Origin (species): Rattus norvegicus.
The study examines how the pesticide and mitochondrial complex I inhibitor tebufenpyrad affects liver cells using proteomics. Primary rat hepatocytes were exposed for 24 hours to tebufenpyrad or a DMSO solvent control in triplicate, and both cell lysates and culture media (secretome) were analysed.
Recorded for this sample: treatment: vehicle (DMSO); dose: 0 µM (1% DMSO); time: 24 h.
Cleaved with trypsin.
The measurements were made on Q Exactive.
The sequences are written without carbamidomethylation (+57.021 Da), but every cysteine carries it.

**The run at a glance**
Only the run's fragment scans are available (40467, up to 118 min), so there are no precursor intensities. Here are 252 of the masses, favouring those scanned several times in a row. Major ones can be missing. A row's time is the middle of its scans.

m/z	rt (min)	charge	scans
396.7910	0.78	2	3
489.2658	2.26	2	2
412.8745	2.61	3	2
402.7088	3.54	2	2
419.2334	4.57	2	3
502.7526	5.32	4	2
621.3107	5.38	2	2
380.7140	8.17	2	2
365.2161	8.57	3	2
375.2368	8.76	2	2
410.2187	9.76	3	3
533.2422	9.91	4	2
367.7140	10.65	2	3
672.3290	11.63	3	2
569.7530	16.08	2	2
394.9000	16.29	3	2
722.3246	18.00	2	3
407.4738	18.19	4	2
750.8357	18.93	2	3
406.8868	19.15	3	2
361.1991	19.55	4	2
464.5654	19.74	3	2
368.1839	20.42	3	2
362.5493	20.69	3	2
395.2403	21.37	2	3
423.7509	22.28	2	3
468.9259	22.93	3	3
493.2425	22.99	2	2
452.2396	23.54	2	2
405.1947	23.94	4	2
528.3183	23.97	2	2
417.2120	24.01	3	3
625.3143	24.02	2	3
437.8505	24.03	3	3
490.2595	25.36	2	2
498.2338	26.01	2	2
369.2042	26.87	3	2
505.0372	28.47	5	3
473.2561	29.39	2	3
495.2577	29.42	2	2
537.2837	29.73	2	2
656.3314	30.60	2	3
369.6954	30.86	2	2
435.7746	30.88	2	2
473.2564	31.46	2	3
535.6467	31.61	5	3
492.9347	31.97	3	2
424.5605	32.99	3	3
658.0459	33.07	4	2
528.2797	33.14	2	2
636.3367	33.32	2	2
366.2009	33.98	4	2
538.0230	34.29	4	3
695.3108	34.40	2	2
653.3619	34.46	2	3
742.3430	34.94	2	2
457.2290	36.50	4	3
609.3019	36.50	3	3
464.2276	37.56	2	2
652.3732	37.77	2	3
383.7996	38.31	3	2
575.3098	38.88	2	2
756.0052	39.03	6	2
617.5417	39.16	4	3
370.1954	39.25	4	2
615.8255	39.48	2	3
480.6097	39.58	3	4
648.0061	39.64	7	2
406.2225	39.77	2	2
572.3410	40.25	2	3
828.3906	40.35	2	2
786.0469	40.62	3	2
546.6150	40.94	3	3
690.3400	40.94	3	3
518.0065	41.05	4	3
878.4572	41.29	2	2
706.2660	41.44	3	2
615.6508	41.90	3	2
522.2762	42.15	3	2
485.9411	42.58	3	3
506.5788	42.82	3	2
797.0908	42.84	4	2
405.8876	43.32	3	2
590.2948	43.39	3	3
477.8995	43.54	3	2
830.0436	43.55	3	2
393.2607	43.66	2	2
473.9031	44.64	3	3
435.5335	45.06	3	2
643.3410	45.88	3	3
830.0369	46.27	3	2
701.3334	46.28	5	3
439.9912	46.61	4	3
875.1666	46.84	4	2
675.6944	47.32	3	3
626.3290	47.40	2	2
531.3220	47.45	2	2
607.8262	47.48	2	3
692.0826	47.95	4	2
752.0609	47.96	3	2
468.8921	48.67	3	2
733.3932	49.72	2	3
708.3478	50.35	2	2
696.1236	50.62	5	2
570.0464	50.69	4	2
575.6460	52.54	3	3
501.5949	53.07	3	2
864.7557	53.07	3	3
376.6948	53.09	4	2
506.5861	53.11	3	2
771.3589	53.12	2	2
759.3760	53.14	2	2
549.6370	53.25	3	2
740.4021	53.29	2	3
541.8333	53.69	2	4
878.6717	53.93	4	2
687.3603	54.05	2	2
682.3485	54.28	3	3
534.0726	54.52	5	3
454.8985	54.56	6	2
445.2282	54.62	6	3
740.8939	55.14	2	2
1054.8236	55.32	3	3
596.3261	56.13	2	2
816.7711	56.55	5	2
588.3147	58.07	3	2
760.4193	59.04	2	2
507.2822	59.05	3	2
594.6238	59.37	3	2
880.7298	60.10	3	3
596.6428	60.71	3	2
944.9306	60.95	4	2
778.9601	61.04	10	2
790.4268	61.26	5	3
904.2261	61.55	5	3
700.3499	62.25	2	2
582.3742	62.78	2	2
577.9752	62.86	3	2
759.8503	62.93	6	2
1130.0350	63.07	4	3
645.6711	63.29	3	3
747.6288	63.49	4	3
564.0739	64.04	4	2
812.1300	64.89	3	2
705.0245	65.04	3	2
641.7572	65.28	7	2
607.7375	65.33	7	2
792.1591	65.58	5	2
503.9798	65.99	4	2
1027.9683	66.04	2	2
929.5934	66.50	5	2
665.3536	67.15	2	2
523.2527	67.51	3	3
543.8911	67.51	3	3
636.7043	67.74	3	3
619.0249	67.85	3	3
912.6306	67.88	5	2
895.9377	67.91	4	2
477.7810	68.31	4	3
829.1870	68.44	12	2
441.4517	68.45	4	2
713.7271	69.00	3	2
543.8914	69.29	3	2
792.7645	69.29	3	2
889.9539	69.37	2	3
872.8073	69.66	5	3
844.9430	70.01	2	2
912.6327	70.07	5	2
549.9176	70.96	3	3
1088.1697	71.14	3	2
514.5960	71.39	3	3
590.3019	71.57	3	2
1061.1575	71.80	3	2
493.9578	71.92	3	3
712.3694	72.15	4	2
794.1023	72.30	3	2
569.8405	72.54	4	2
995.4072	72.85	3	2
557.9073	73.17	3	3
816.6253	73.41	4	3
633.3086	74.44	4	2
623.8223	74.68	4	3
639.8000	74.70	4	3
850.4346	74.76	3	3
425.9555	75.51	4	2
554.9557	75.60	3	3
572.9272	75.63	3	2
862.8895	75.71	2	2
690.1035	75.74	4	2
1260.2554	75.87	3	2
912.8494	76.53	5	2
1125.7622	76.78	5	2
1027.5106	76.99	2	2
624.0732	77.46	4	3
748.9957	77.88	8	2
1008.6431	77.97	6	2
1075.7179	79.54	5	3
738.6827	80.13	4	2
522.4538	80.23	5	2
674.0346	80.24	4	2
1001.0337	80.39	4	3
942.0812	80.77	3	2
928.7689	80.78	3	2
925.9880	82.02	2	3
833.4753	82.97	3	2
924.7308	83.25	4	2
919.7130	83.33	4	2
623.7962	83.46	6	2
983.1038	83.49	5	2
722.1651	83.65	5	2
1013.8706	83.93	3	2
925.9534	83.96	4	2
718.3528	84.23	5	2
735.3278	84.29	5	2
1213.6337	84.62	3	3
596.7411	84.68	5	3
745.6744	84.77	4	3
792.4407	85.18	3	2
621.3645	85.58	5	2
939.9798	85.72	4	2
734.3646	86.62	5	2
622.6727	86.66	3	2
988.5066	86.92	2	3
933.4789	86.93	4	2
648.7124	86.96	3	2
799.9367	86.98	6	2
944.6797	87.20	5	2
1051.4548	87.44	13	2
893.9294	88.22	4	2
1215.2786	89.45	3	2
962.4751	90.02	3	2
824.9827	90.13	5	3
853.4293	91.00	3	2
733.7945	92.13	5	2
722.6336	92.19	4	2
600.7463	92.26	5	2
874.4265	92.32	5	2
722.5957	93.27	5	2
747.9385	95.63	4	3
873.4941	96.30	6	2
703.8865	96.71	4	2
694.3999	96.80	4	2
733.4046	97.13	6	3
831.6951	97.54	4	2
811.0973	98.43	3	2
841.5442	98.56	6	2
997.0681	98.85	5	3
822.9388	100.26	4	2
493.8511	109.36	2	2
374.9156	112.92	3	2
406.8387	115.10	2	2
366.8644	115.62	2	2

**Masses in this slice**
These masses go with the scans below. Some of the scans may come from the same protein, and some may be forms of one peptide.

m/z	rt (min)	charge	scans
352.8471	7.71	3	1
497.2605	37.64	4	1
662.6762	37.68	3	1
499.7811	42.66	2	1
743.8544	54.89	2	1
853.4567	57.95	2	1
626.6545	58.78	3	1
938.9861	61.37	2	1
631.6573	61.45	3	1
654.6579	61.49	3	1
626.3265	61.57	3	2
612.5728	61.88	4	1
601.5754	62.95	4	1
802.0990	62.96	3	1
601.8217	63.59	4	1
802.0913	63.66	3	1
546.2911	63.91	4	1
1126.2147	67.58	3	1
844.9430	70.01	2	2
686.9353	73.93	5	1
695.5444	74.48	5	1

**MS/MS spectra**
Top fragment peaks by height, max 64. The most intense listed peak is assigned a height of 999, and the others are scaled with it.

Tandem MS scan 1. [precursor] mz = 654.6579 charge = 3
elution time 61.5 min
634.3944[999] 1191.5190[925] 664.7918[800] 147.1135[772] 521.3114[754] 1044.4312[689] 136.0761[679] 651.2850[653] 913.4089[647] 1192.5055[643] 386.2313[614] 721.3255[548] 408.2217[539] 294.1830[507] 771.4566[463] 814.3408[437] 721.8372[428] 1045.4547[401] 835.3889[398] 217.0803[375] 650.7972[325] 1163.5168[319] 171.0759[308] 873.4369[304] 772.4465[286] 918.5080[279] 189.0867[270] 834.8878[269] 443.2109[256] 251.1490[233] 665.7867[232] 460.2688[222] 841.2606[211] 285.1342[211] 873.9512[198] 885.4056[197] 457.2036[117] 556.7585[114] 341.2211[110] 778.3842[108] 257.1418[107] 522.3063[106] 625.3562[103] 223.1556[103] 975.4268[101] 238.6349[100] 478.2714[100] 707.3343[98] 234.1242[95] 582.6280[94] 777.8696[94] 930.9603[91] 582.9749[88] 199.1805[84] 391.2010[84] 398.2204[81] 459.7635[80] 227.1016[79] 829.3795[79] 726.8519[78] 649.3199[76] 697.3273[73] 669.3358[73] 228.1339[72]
Annotated peaks:
mz,ion
147.1135,y1
294.1830,y2
408.2217,y3
521.3114,y4
634.3944,y5
771.4566,y6
386.2313,y6^2
918.5080,y7
459.7635,y7^2
873.4369,y13^2
930.9603,y14^2
217.0803,b2
651.2850,b5
814.3408,b6
913.4089,b7
457.2036,b7^2
1044.4312,b8
1191.5190,b9
664.7918,b10^2
721.3255,b11^2
777.8696,b12^2
834.8878,b13^2
391.2010,y3-NH3
189.0867,a2
1163.5168,a9
223.1556,internal HL-CO
228.1339,internal IN
251.1490,internal HL
257.1418,internal FH-CO
285.1342,internal FH
341.2211,internal LIN
398.2204,internal FHL
136.0761,Y immonium
835.3889,b13^2+i
Best candidate: TDYDRYVMFHLINFK
P(correct): 99%

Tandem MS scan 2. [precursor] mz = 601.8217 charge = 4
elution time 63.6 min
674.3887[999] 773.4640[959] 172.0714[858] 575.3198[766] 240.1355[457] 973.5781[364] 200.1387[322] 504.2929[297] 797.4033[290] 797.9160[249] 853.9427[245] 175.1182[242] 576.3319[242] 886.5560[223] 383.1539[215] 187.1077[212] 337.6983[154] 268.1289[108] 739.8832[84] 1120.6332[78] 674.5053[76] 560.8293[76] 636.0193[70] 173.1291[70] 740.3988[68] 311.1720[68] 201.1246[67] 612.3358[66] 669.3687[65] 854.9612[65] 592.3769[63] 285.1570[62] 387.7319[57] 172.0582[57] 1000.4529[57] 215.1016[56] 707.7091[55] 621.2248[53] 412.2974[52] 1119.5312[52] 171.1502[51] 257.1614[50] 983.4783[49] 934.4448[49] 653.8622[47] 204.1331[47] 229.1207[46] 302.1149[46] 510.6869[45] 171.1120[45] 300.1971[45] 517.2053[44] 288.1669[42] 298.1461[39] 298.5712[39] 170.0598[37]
Annotated peaks:
mz,ion
175.1182,y1
504.2929,y4
575.3198,y5
288.1669,y5^2
674.3887,y6
337.6983,y6^2
773.4640,y7
886.5560,y8
973.5781,y9
1120.6332,y10
560.8293,y10^2
653.8622,y11^2
739.8832,y13^2
797.4033,y14^2
853.9427,y15^2
612.3358,y16^3
636.0193,y17^3
172.0714,b2
285.1570,b3
268.1289,b3-NH3
383.1539,b4-NH3
257.1614,a3
171.1120,internal VA
173.1291,internal SI-CO
187.1077,internal DV-CO
200.1387,internal AK
201.1246,internal SI
215.1016,internal DV
302.1149,internal DW
Best candidate: GNLDVAKLN[Deamidated]GDWFSIVVASNKR
P(correct): 98%

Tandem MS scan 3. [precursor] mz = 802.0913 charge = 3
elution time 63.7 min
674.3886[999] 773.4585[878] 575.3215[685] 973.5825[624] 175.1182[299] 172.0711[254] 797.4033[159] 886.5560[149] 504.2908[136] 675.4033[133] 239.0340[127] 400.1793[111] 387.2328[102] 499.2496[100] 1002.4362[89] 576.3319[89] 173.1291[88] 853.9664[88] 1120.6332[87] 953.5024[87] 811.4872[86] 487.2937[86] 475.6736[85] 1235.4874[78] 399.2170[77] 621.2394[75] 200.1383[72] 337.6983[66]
Same neutral mass as scan 2, in a different charge state and at about the same time. The peaks in common include scan 2's y5, y6, y6^2, y7, y8, y9, y10 and y14^2.
Annotated peaks:
mz,ion
175.1182,y1
504.2908,y4
575.3215,y5
674.3886,y6
337.6983,y6^2
773.4585,y7
387.2328,y7^2
886.5560,y8
973.5825,y9
487.2937,y9^2
1120.6332,y10
797.4033,y14^2
953.5024,y17^2
172.0711,b2
400.1793,b4
499.2496,b5
200.1383,internal AK
Best candidate: GNLDVAKLN[Deamidated]GDWFSIVVASNKR
P(correct): 90%

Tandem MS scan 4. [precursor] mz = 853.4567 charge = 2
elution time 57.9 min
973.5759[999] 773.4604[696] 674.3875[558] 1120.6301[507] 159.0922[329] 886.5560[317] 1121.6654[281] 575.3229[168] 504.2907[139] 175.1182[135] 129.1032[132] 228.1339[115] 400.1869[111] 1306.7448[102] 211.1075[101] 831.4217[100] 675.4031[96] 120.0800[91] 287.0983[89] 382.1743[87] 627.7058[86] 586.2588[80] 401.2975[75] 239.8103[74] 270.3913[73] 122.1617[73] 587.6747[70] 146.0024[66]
Against scan 3, this peptide measures about 698.35 Da lighter. Shared peaks include scan 3's y1, y4, y5, y6, y7, y8, y9 and y10.
Annotated peaks:
mz,ion
175.1182,y1
504.2907,y4
575.3229,y5
674.3875,y6
773.4604,y7
886.5560,y8
973.5759,y9
1120.6301,y10
1306.7448,y11
228.1339,b2
400.1869,b4
586.2588,b5
211.1075,b2-NH3
382.1743,b4-H2O
287.0983,internal NGD
120.0800,F immonium
159.0922,W immonium
Best candidate: LNGDWFSIVVASNKR
P(correct): 99%

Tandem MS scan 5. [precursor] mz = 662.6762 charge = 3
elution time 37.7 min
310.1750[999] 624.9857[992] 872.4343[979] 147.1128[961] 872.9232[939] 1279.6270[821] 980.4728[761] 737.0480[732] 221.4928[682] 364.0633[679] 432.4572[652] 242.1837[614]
Annotated peaks:
mz,ion
147.1128,y1
310.1750,y2
872.4343,y14^2
242.1837,b2
Best candidate: IKENGECRELYLVAYK picked at isotope +1
P(correct): 45%
Other possibilities: IKEN[Deamidated]GECRELYLVAYK (10%); something unlisted (45%)
A deamidated peptide is hard to tell from a heavier isotope of the unmodified one.

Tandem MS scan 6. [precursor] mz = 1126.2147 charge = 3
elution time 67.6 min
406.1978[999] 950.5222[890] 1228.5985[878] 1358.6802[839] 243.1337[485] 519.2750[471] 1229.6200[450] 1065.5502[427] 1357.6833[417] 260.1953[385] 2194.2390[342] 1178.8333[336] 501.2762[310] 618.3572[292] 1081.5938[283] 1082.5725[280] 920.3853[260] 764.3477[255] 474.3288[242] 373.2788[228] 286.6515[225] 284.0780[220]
Annotated peaks:
mz,ion
260.1953,y2
373.2788,y3
474.3288,y4
950.5222,y9
1065.5502,y10
1228.5985,y11
1357.6833,y12
243.1337,b2
406.1978,b3
519.2750,b4
618.3572,b5
1081.5938,b9
501.2762,b4-H2O
1358.6802,y12+i
Best candidate: ELYLVAYKTPEDGEYFVEYDGGNTFTILK picked at isotope +2
P(correct): 90%

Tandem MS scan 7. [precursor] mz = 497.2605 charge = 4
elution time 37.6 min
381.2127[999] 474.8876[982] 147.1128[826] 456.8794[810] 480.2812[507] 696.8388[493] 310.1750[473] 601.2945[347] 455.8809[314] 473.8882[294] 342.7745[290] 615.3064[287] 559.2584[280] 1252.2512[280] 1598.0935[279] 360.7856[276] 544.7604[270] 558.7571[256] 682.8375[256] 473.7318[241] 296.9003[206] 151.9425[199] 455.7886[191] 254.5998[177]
Annotated peaks:
mz,ion
147.1128,y1
310.1750,y2
381.2127,y3
480.2812,y4
558.7571,b9^2
615.3064,b10^2
696.8388,b11^2
559.2584,b9^2+i
Best candidate: IKENGECRELYLVAYK picked at isotope +1
P(correct): 90%

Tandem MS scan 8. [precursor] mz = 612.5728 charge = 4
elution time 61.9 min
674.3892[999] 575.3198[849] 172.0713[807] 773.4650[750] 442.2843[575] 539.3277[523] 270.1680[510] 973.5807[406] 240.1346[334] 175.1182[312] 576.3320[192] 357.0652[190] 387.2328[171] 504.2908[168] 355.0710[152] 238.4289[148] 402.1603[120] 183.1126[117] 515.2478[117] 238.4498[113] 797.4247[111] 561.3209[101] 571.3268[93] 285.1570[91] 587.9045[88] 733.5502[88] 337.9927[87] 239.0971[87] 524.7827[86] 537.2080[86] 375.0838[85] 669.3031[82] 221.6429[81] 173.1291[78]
Compared with scan 4, this peptide measures about 741.36 Da heavier. Shared peaks include scan 4's y1, y4, y5, y6, y7 and y9.
Annotated peaks:
mz,ion
175.1182,y1
504.2908,y4
575.3198,y5
674.3892,y6
773.4650,y7
387.2328,y7^2
973.5807,y9
797.4247,y21^3
172.0713,b2
285.1570,b3
Best candidate: GNLDVDKLNGDWFSIVVASNKR
P(correct): 90%

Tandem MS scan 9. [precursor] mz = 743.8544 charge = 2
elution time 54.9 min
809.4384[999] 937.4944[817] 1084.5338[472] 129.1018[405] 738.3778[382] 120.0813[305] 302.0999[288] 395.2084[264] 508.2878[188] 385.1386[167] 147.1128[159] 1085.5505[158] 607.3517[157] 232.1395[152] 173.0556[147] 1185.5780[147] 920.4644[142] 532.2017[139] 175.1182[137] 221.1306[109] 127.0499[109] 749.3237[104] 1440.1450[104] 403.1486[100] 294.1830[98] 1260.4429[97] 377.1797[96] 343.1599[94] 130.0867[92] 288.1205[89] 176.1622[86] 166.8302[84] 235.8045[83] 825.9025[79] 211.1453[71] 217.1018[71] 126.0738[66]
Annotated peaks:
mz,ion
175.1182,y1
232.1395,y2
395.2084,y3
508.2878,y4
607.3517,y5
809.4384,y7
937.4944,y8
173.0556,b2
302.0999,b3
403.1486,b4
749.3237,b7
920.4644,y8-NH3
385.1386,b4-H2O
532.2017,b5-H2O
288.1205,internal GET
377.1797,internal TFQ
120.0813,F immonium
Best candidate: N[Deamidated]GETFQAMVLYGR
P(correct): 99%

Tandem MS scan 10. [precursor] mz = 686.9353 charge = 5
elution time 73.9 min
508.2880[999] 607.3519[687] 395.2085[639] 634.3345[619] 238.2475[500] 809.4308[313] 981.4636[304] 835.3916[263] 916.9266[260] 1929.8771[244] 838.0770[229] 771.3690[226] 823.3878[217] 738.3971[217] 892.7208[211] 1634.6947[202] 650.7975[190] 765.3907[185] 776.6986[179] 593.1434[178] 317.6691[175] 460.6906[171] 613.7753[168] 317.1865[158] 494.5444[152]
Annotated peaks:
mz,ion
395.2085,y3
508.2880,y4
607.3519,y5
738.3971,y6
809.4308,y7
835.3916,b13^2
Best candidate: TDYDRYVMFHLIN[Deamidated]FKNGETFQAMVLYGR picked at isotope +1
P(correct): 40%
Other possibilities: TDYDRYVMFHLINFKN[Deamidated]GETFQAMVLYGR picked at isotope +1 (20%); something unlisted (40%)

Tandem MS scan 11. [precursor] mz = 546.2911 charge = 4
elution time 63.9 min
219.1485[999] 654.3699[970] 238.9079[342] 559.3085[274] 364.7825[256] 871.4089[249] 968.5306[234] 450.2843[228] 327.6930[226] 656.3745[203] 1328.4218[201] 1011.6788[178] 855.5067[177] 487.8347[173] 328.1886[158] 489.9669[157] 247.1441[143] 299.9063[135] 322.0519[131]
Annotated peaks:
mz,ion
450.2843,y3
654.3699,y5
327.6930,y5^2
968.5306,y8
247.1441,b2
871.4089,b7
219.1485,a2
328.1886,internal IDV
Best candidate: VFMQHIDVLENSLGFKFR picked at isotope +2
P(correct): 90%

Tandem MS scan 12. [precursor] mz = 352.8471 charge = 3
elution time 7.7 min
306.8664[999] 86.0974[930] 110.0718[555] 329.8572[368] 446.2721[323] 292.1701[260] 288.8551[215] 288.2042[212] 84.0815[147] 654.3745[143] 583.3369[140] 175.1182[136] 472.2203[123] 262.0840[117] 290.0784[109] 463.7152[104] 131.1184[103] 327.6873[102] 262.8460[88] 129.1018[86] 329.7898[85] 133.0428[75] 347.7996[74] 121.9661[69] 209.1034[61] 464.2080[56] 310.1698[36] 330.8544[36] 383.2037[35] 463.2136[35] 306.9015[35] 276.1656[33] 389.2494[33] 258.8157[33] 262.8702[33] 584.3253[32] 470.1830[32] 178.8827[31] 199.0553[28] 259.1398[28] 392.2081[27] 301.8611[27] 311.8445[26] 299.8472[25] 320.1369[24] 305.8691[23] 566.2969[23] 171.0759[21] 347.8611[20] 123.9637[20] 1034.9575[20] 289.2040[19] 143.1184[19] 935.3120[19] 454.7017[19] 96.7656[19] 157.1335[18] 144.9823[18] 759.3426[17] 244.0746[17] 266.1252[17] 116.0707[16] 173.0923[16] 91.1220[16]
Annotated peaks:
mz,ion
175.1182,y1
276.1656,y2
389.2494,y3
446.2721,y4
583.3369,y5
292.1701,y5^2
654.3745,y6
327.6873,y6^2
392.2081,y7^2
472.2203,y8^2
259.1398,y2-NH3
566.2969,y5-NH3
383.2037,y7-H2O^2
463.2136,y8-H2O^2
463.7152,y8-NH3^2
209.1034,internal AH
262.0840,internal CE-CO
266.1252,internal AHG
290.0784,internal CE
86.0974,L/I immonium
110.0718,H immonium
133.0428,C(cam) immonium
Best candidate: LCEAHGITR
P(correct): 99%

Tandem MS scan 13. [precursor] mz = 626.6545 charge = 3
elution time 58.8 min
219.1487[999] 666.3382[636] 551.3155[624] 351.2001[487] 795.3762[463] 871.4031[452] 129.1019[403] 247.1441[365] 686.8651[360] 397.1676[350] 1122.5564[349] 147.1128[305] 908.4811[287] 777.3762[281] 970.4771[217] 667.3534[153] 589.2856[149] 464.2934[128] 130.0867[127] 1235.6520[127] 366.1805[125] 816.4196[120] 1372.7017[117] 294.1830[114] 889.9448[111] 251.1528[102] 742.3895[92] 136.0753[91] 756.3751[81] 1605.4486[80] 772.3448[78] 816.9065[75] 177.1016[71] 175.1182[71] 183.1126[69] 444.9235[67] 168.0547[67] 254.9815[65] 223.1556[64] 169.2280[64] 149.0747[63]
Annotated peaks:
mz,ion
147.1128,y1
294.1830,y2
351.2001,y3
464.2934,y4
551.3155,y5
666.3382,y6
795.3762,y7
908.4811,y8
1122.5564,y10
1235.6520,y11
1372.7017,y12
686.8651,y12^2
816.4196,y14^2
889.9448,y15^2
247.1441,b2
756.3751,b6
871.4031,b7
970.4771,b8
129.1019,y1-H2O
130.0867,y1-NH3
777.3762,y7-H2O
742.3895,y13-NH3^2
219.1487,a2
397.1676,internal MQH
Best candidate: VFMQHIDVLEN[Deamidated]SLGFK
P(correct): 99%

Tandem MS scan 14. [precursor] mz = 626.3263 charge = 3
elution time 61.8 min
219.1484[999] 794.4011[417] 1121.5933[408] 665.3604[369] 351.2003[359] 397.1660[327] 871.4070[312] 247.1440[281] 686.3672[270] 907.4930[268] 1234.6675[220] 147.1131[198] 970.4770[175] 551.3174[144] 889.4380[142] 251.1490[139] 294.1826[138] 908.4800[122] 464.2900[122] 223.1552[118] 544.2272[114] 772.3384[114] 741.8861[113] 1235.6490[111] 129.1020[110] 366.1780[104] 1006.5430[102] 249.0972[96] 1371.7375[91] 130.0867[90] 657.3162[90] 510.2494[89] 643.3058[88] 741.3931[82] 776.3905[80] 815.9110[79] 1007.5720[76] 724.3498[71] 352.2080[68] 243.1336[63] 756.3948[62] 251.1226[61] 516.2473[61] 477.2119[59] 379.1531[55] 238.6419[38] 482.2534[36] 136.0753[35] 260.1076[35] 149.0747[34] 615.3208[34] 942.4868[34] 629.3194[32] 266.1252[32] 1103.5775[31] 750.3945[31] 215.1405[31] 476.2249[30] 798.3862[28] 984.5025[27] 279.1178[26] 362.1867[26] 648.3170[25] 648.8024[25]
Relative to scan 13, this peptide measures about 0.98 Da lighter. Recurring here: that scan's b2, b7, b8, y1, y2, y3, y4 and y5. Shifted by that mass: that scan's y6 to 665.3604, y7 to 794.4011, y8 to 907.4930, y10 to 1121.5933, y11 to 1234.6675.
Annotated peaks:
mz,ion
147.1131,y1
294.1826,y2
351.2003,y3
464.2900,y4
551.3174,y5
665.3604,y6
794.4011,y7
907.4930,y8
1006.5430,y9
1121.5933,y10
1234.6675,y11
1371.7375,y12
686.3672,y12^2
750.3945,y13^2
815.9110,y14^2
889.4380,y15^2
247.1440,b2
643.3058,b5
756.3948,b6
871.4070,b7
970.4770,b8
129.1020,y1-H2O
130.0867,y1-NH3
776.3905,y7-H2O
1103.5775,y10-H2O
741.3931,y13-H2O^2
741.8861,y13-NH3^2
219.1484,a2
942.4868,a8
215.1405,internal LE-CO
223.1552,internal HI-CO
243.1336,internal LE
251.1226,internal FM-CO
251.1490,internal HI
260.1076,internal MQ
266.1252,internal QH
279.1178,internal FM
366.1780,internal HID
397.1660,internal MQH
510.2494,internal MQHI
Best candidate: VFMQHIDVLENSLGFK
P(correct): 99%

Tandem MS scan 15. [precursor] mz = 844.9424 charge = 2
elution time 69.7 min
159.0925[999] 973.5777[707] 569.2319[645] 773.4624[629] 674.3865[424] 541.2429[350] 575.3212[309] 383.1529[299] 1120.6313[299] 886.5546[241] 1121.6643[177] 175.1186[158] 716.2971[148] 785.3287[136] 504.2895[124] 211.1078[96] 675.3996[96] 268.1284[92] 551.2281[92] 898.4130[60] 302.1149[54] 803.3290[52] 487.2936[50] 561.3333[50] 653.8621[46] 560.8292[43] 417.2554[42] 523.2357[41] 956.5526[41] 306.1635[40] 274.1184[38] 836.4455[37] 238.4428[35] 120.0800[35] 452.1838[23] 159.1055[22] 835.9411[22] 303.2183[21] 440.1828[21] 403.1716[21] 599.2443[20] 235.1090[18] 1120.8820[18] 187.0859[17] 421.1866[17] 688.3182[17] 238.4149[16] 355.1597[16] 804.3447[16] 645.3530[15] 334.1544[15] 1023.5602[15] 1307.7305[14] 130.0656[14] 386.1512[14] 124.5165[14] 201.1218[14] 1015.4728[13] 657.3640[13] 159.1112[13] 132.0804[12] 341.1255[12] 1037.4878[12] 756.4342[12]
Compared with scan 4, the neutral mass is about 17.03 Da lighter. Recurring here: that scan's y1, y4, y5, y6, y7, y8, y9 and y10. Moved by the same mass: scan 4's b2 to 211.1078, b4 to 383.1529, b5 to 569.2319.
Annotated peaks:
mz,ion
175.1186,y1
303.2183,y2
417.2554,y3
504.2895,y4
575.3212,y5
674.3865,y6
773.4624,y7
886.5546,y8
973.5777,y9
487.2936,y9^2
1120.6313,y10
560.8292,y10^2
653.8621,y11^2
211.1078,b2
268.1284,b3
383.1529,b4
569.2319,b5
716.2971,b6
803.3290,b7
1015.4728,b9
657.3640,y6-NH3
756.4342,y7-NH3
956.5526,y9-NH3
645.3530,y11-NH3^2
551.2281,b5-H2O
785.3287,b7-H2O
898.4130,b8-H2O
355.1597,a4
541.2429,a5
835.9411,prec-H2O^2
201.1218,internal SI
235.1090,internal FS
274.1184,internal DW-CO
302.1149,internal DW
334.1544,internal WF
421.1866,internal WFS
120.0800,F immonium
159.0925,W immonium
561.3333,y10^2+i
836.4455,prec-H2O^2+i
Best candidate: LN[Ammonia-loss]GDWFSIVVASNKR
P(correct): 75%
Other possibilities: something unlisted (25%)

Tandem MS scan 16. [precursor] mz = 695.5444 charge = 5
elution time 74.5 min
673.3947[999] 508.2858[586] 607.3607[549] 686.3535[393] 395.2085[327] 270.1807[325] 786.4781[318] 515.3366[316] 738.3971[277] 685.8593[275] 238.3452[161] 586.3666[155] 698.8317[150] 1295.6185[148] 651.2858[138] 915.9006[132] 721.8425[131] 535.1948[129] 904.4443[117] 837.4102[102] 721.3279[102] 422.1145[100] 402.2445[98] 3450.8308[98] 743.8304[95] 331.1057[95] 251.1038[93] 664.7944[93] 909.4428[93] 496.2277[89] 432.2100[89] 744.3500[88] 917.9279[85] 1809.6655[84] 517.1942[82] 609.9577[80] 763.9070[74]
Annotated peaks:
mz,ion
395.2085,y3
508.2858,y4
607.3607,y5
738.3971,y6
651.2858,b5
664.7944,b10^2
721.3279,b11^2
Best candidate: TDYDRYVMFHLINFKN[Deamidated]GETFQLMVLYGR picked at isotope +2
P(correct): 70%
Other possibilities: TDYDRYVMFHLIN[Deamidated]FKNGETFQLMVLYGR picked at isotope +2 (15%); something unlisted (15%)

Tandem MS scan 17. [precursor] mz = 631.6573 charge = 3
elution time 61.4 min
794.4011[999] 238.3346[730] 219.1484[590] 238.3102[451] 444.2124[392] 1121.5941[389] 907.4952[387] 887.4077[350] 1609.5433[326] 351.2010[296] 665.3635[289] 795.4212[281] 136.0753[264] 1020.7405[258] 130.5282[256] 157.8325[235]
Relative to scan 14, this peptide measures about 15.99 Da heavier. The peaks in common include that scan's y3, y6, y7, y8 and y10. Moved by the same mass: that scan's b7 to 887.4077.
Annotated peaks:
mz,ion
351.2010,y3
665.3635,y6
794.4011,y7
907.4952,y8
1121.5941,y10
887.4077,b7
444.2124,b7^2
219.1484,a2
Best candidate: VFM[Oxidation]QHIDVLENSLGFK
P(correct): 90%

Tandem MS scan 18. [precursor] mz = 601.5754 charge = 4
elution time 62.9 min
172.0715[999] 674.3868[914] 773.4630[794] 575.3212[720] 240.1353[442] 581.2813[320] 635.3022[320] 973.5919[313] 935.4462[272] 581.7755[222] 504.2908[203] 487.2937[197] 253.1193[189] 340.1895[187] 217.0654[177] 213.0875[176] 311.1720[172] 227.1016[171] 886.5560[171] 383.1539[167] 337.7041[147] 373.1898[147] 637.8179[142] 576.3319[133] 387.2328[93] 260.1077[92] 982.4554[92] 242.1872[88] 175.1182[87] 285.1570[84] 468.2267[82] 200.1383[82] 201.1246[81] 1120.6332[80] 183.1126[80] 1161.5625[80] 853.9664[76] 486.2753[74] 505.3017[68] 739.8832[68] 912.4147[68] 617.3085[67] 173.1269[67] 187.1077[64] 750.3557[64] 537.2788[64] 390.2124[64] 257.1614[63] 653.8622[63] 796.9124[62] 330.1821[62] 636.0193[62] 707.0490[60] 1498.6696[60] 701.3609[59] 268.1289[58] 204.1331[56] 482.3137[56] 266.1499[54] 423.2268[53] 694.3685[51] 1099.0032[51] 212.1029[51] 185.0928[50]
Against scan 3, the neutral mass is about 0.98 Da lighter. Recurring here: that scan's y6, y6^2, y7, y7^2, y8, y9, y9^2 and y10. Shifted by that mass, divided by the ion's charge: scan 3's y14^2 to 796.9124.
Annotated peaks:
mz,ion
175.1182,y1
504.2908,y4
575.3212,y5
674.3868,y6
337.7041,y6^2
773.4630,y7
387.2328,y7^2
886.5560,y8
973.5919,y9
487.2937,y9^2
1120.6332,y10
653.8622,y11^2
739.8832,y13^2
796.9124,y14^2
707.0490,y19^3
172.0715,b2
285.1570,b3
486.2753,y4-H2O
268.1289,b3-NH3
383.1539,b4-NH3
750.3557,b14-H2O^2
257.1614,a3
173.1269,internal SI-CO
183.1126,internal SI-H2O
200.1383,internal AK
201.1246,internal SI
242.1872,internal KL
Best candidate: GNLDVAKLNGDWFSIVVASNKR
P(correct): 99%

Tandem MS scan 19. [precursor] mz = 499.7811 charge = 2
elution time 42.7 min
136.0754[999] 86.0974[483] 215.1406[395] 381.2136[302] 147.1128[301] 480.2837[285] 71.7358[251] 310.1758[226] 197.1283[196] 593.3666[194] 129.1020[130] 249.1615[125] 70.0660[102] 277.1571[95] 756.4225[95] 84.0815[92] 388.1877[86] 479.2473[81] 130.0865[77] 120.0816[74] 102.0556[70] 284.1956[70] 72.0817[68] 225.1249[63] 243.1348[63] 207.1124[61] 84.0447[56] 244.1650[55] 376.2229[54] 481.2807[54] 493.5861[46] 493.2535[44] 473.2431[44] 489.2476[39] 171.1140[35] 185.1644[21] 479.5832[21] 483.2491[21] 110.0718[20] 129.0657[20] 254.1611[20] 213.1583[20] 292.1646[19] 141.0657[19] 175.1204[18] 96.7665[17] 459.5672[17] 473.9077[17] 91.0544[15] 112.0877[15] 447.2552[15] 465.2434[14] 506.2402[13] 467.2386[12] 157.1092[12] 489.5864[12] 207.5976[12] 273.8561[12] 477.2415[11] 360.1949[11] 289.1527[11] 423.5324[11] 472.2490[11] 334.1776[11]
Annotated peaks:
mz,ion
147.1128,y1
310.1758,y2
381.2136,y3
480.2837,y4
593.3666,y5
756.4225,y6
243.1348,b2
129.1020,y1-H2O
130.0865,y1-NH3
292.1646,y2-H2O
225.1249,b2-H2O
388.1877,b3-H2O
102.0556,a1
215.1406,a2
171.1140,internal VA
185.1644,internal LV-CO
213.1583,internal LV
249.1615,internal LY-CO
277.1571,internal LY
284.1956,internal LVA
334.1776,internal VAY
376.2229,internal YLV
72.0817,V immonium
84.0447,E-H2O immonium
84.0815,K-NH3 immonium
86.0974,L/I immonium
136.0754,Y immonium
Best candidate: ELYLVAYK
P(correct): 99%

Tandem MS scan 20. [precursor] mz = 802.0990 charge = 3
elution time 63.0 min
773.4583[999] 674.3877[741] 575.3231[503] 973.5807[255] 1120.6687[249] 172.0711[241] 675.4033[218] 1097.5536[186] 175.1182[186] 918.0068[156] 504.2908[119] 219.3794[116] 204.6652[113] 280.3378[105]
Annotated peaks:
mz,ion
175.1182,y1
504.2908,y4
575.3231,y5
674.3877,y6
773.4583,y7
973.5807,y9
172.0711,b2
1097.5536,b11
Best candidate: GNLDVAKLNGDWFSIVVASNKR picked at isotope +1
P(correct): 90%

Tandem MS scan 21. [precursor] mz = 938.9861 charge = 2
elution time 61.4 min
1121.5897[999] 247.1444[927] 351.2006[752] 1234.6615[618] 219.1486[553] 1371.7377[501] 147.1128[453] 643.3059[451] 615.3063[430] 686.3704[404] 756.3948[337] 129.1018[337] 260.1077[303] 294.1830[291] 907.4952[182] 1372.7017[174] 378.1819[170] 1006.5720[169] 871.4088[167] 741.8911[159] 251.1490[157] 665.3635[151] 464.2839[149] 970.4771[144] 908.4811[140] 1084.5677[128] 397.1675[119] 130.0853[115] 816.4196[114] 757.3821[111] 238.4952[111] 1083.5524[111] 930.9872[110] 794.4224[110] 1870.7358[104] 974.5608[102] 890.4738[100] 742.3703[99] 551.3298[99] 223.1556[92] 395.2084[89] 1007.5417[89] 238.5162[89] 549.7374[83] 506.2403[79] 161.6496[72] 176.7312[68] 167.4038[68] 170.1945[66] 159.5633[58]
Same neutral mass as scan 14, in a different charge state and at about the same time. Shared peaks include scan 14's y4, y5, y6, y8, y10, y11, y12 and y12^2.
Annotated peaks:
mz,ion
147.1128,y1
294.1830,y2
351.2006,y3
464.2839,y4
551.3298,y5
665.3635,y6
907.4952,y8
1006.5720,y9
1121.5897,y10
1234.6615,y11
1371.7377,y12
686.3704,y12^2
247.1444,b2
378.1819,b3
506.2403,b4
643.3059,b5
756.3948,b6
871.4088,b7
970.4771,b8
1083.5524,b9
129.1018,y1-H2O
130.0853,y1-NH3
890.4738,y8-NH3
741.8911,y13-NH3^2
219.1486,a2
615.3063,a5
223.1556,internal HI-CO
251.1490,internal HI
260.1077,internal MQ
397.1675,internal MQH
Best candidate: VFMQHIDVLENSLGFK
P(correct): 99%

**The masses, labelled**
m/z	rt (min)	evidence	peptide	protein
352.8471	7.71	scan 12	LCEAHGITR	Major urinary protein (P02761)
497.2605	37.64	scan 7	IKENGECRELYLVAYK picked at isotope +1	Major urinary protein (P02761)
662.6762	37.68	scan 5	IKENGECRELYLVAYK picked at isotope +1 (only a guess)	Major urinary protein (P02761), if the peptide is right
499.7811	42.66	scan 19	ELYLVAYK	Major urinary protein (P02761)
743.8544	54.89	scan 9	N[Deamidated]GETFQAMVLYGR	a variant or close relative of Major urinary protein (P02761)
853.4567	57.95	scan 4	LNGDWFSIVVASNKR	Major urinary protein (P02761)
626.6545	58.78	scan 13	VFMQHIDVLEN[Deamidated]SLGFK	Major urinary protein (P02761)
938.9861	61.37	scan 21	VFMQHIDVLENSLGFK	Major urinary protein (P02761)
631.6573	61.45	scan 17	VFM[Oxidation]QHIDVLENSLGFK	Major urinary protein (P02761)
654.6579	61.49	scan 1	TDYDRYVMFHLINFK	Major urinary protein (P02761)
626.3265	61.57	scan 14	VFMQHIDVLENSLGFK	Major urinary protein (P02761)
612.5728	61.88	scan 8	GNLDVDKLNGDWFSIVVASNKR	a variant or close relative of Major urinary protein (P02761)
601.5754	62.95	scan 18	GNLDVAKLNGDWFSIVVASNKR	Major urinary protein (P02761)
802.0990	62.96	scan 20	GNLDVAKLNGDWFSIVVASNKR picked at isotope +1	Major urinary protein (P02761)
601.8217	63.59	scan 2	GNLDVAKLN[Deamidated]GDWFSIVVASNKR	Major urinary protein (P02761)
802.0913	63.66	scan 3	GNLDVAKLN[Deamidated]GDWFSIVVASNKR	Major urinary protein (P02761)
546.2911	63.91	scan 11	VFMQHIDVLENSLGFKFR picked at isotope +2	Major urinary protein (P02761)
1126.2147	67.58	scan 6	ELYLVAYKTPEDGEYFVEYDGGNTFTILK picked at isotope +2	Major urinary protein (P02761)
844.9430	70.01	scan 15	LN[Ammonia-loss]GDWFSIVVASNKR (uncertain)	Major urinary protein (P02761), if the peptide is right
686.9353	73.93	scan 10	TDYDRYVMFHLIN[Deamidated]FKNGETFQAMVLYGR picked at isotope +1 (only a guess)	a variant or close relative of Major urinary protein (P02761), if the peptide is right
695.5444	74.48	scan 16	TDYDRYVMFHLINFKN[Deamidated]GETFQLMVLYGR picked at isotope +2 (uncertain)	Major urinary protein (P02761)

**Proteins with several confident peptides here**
- Scans 1, 2, 3, 4, 6, 7, 8, 9, 11, 12, 13, 14, 16, 17, 18, 19, 20 and 21: 12 peptides of Major urinary protein (P02761) or of its close relatives. Scans 5, 10 and 15 may belong here too.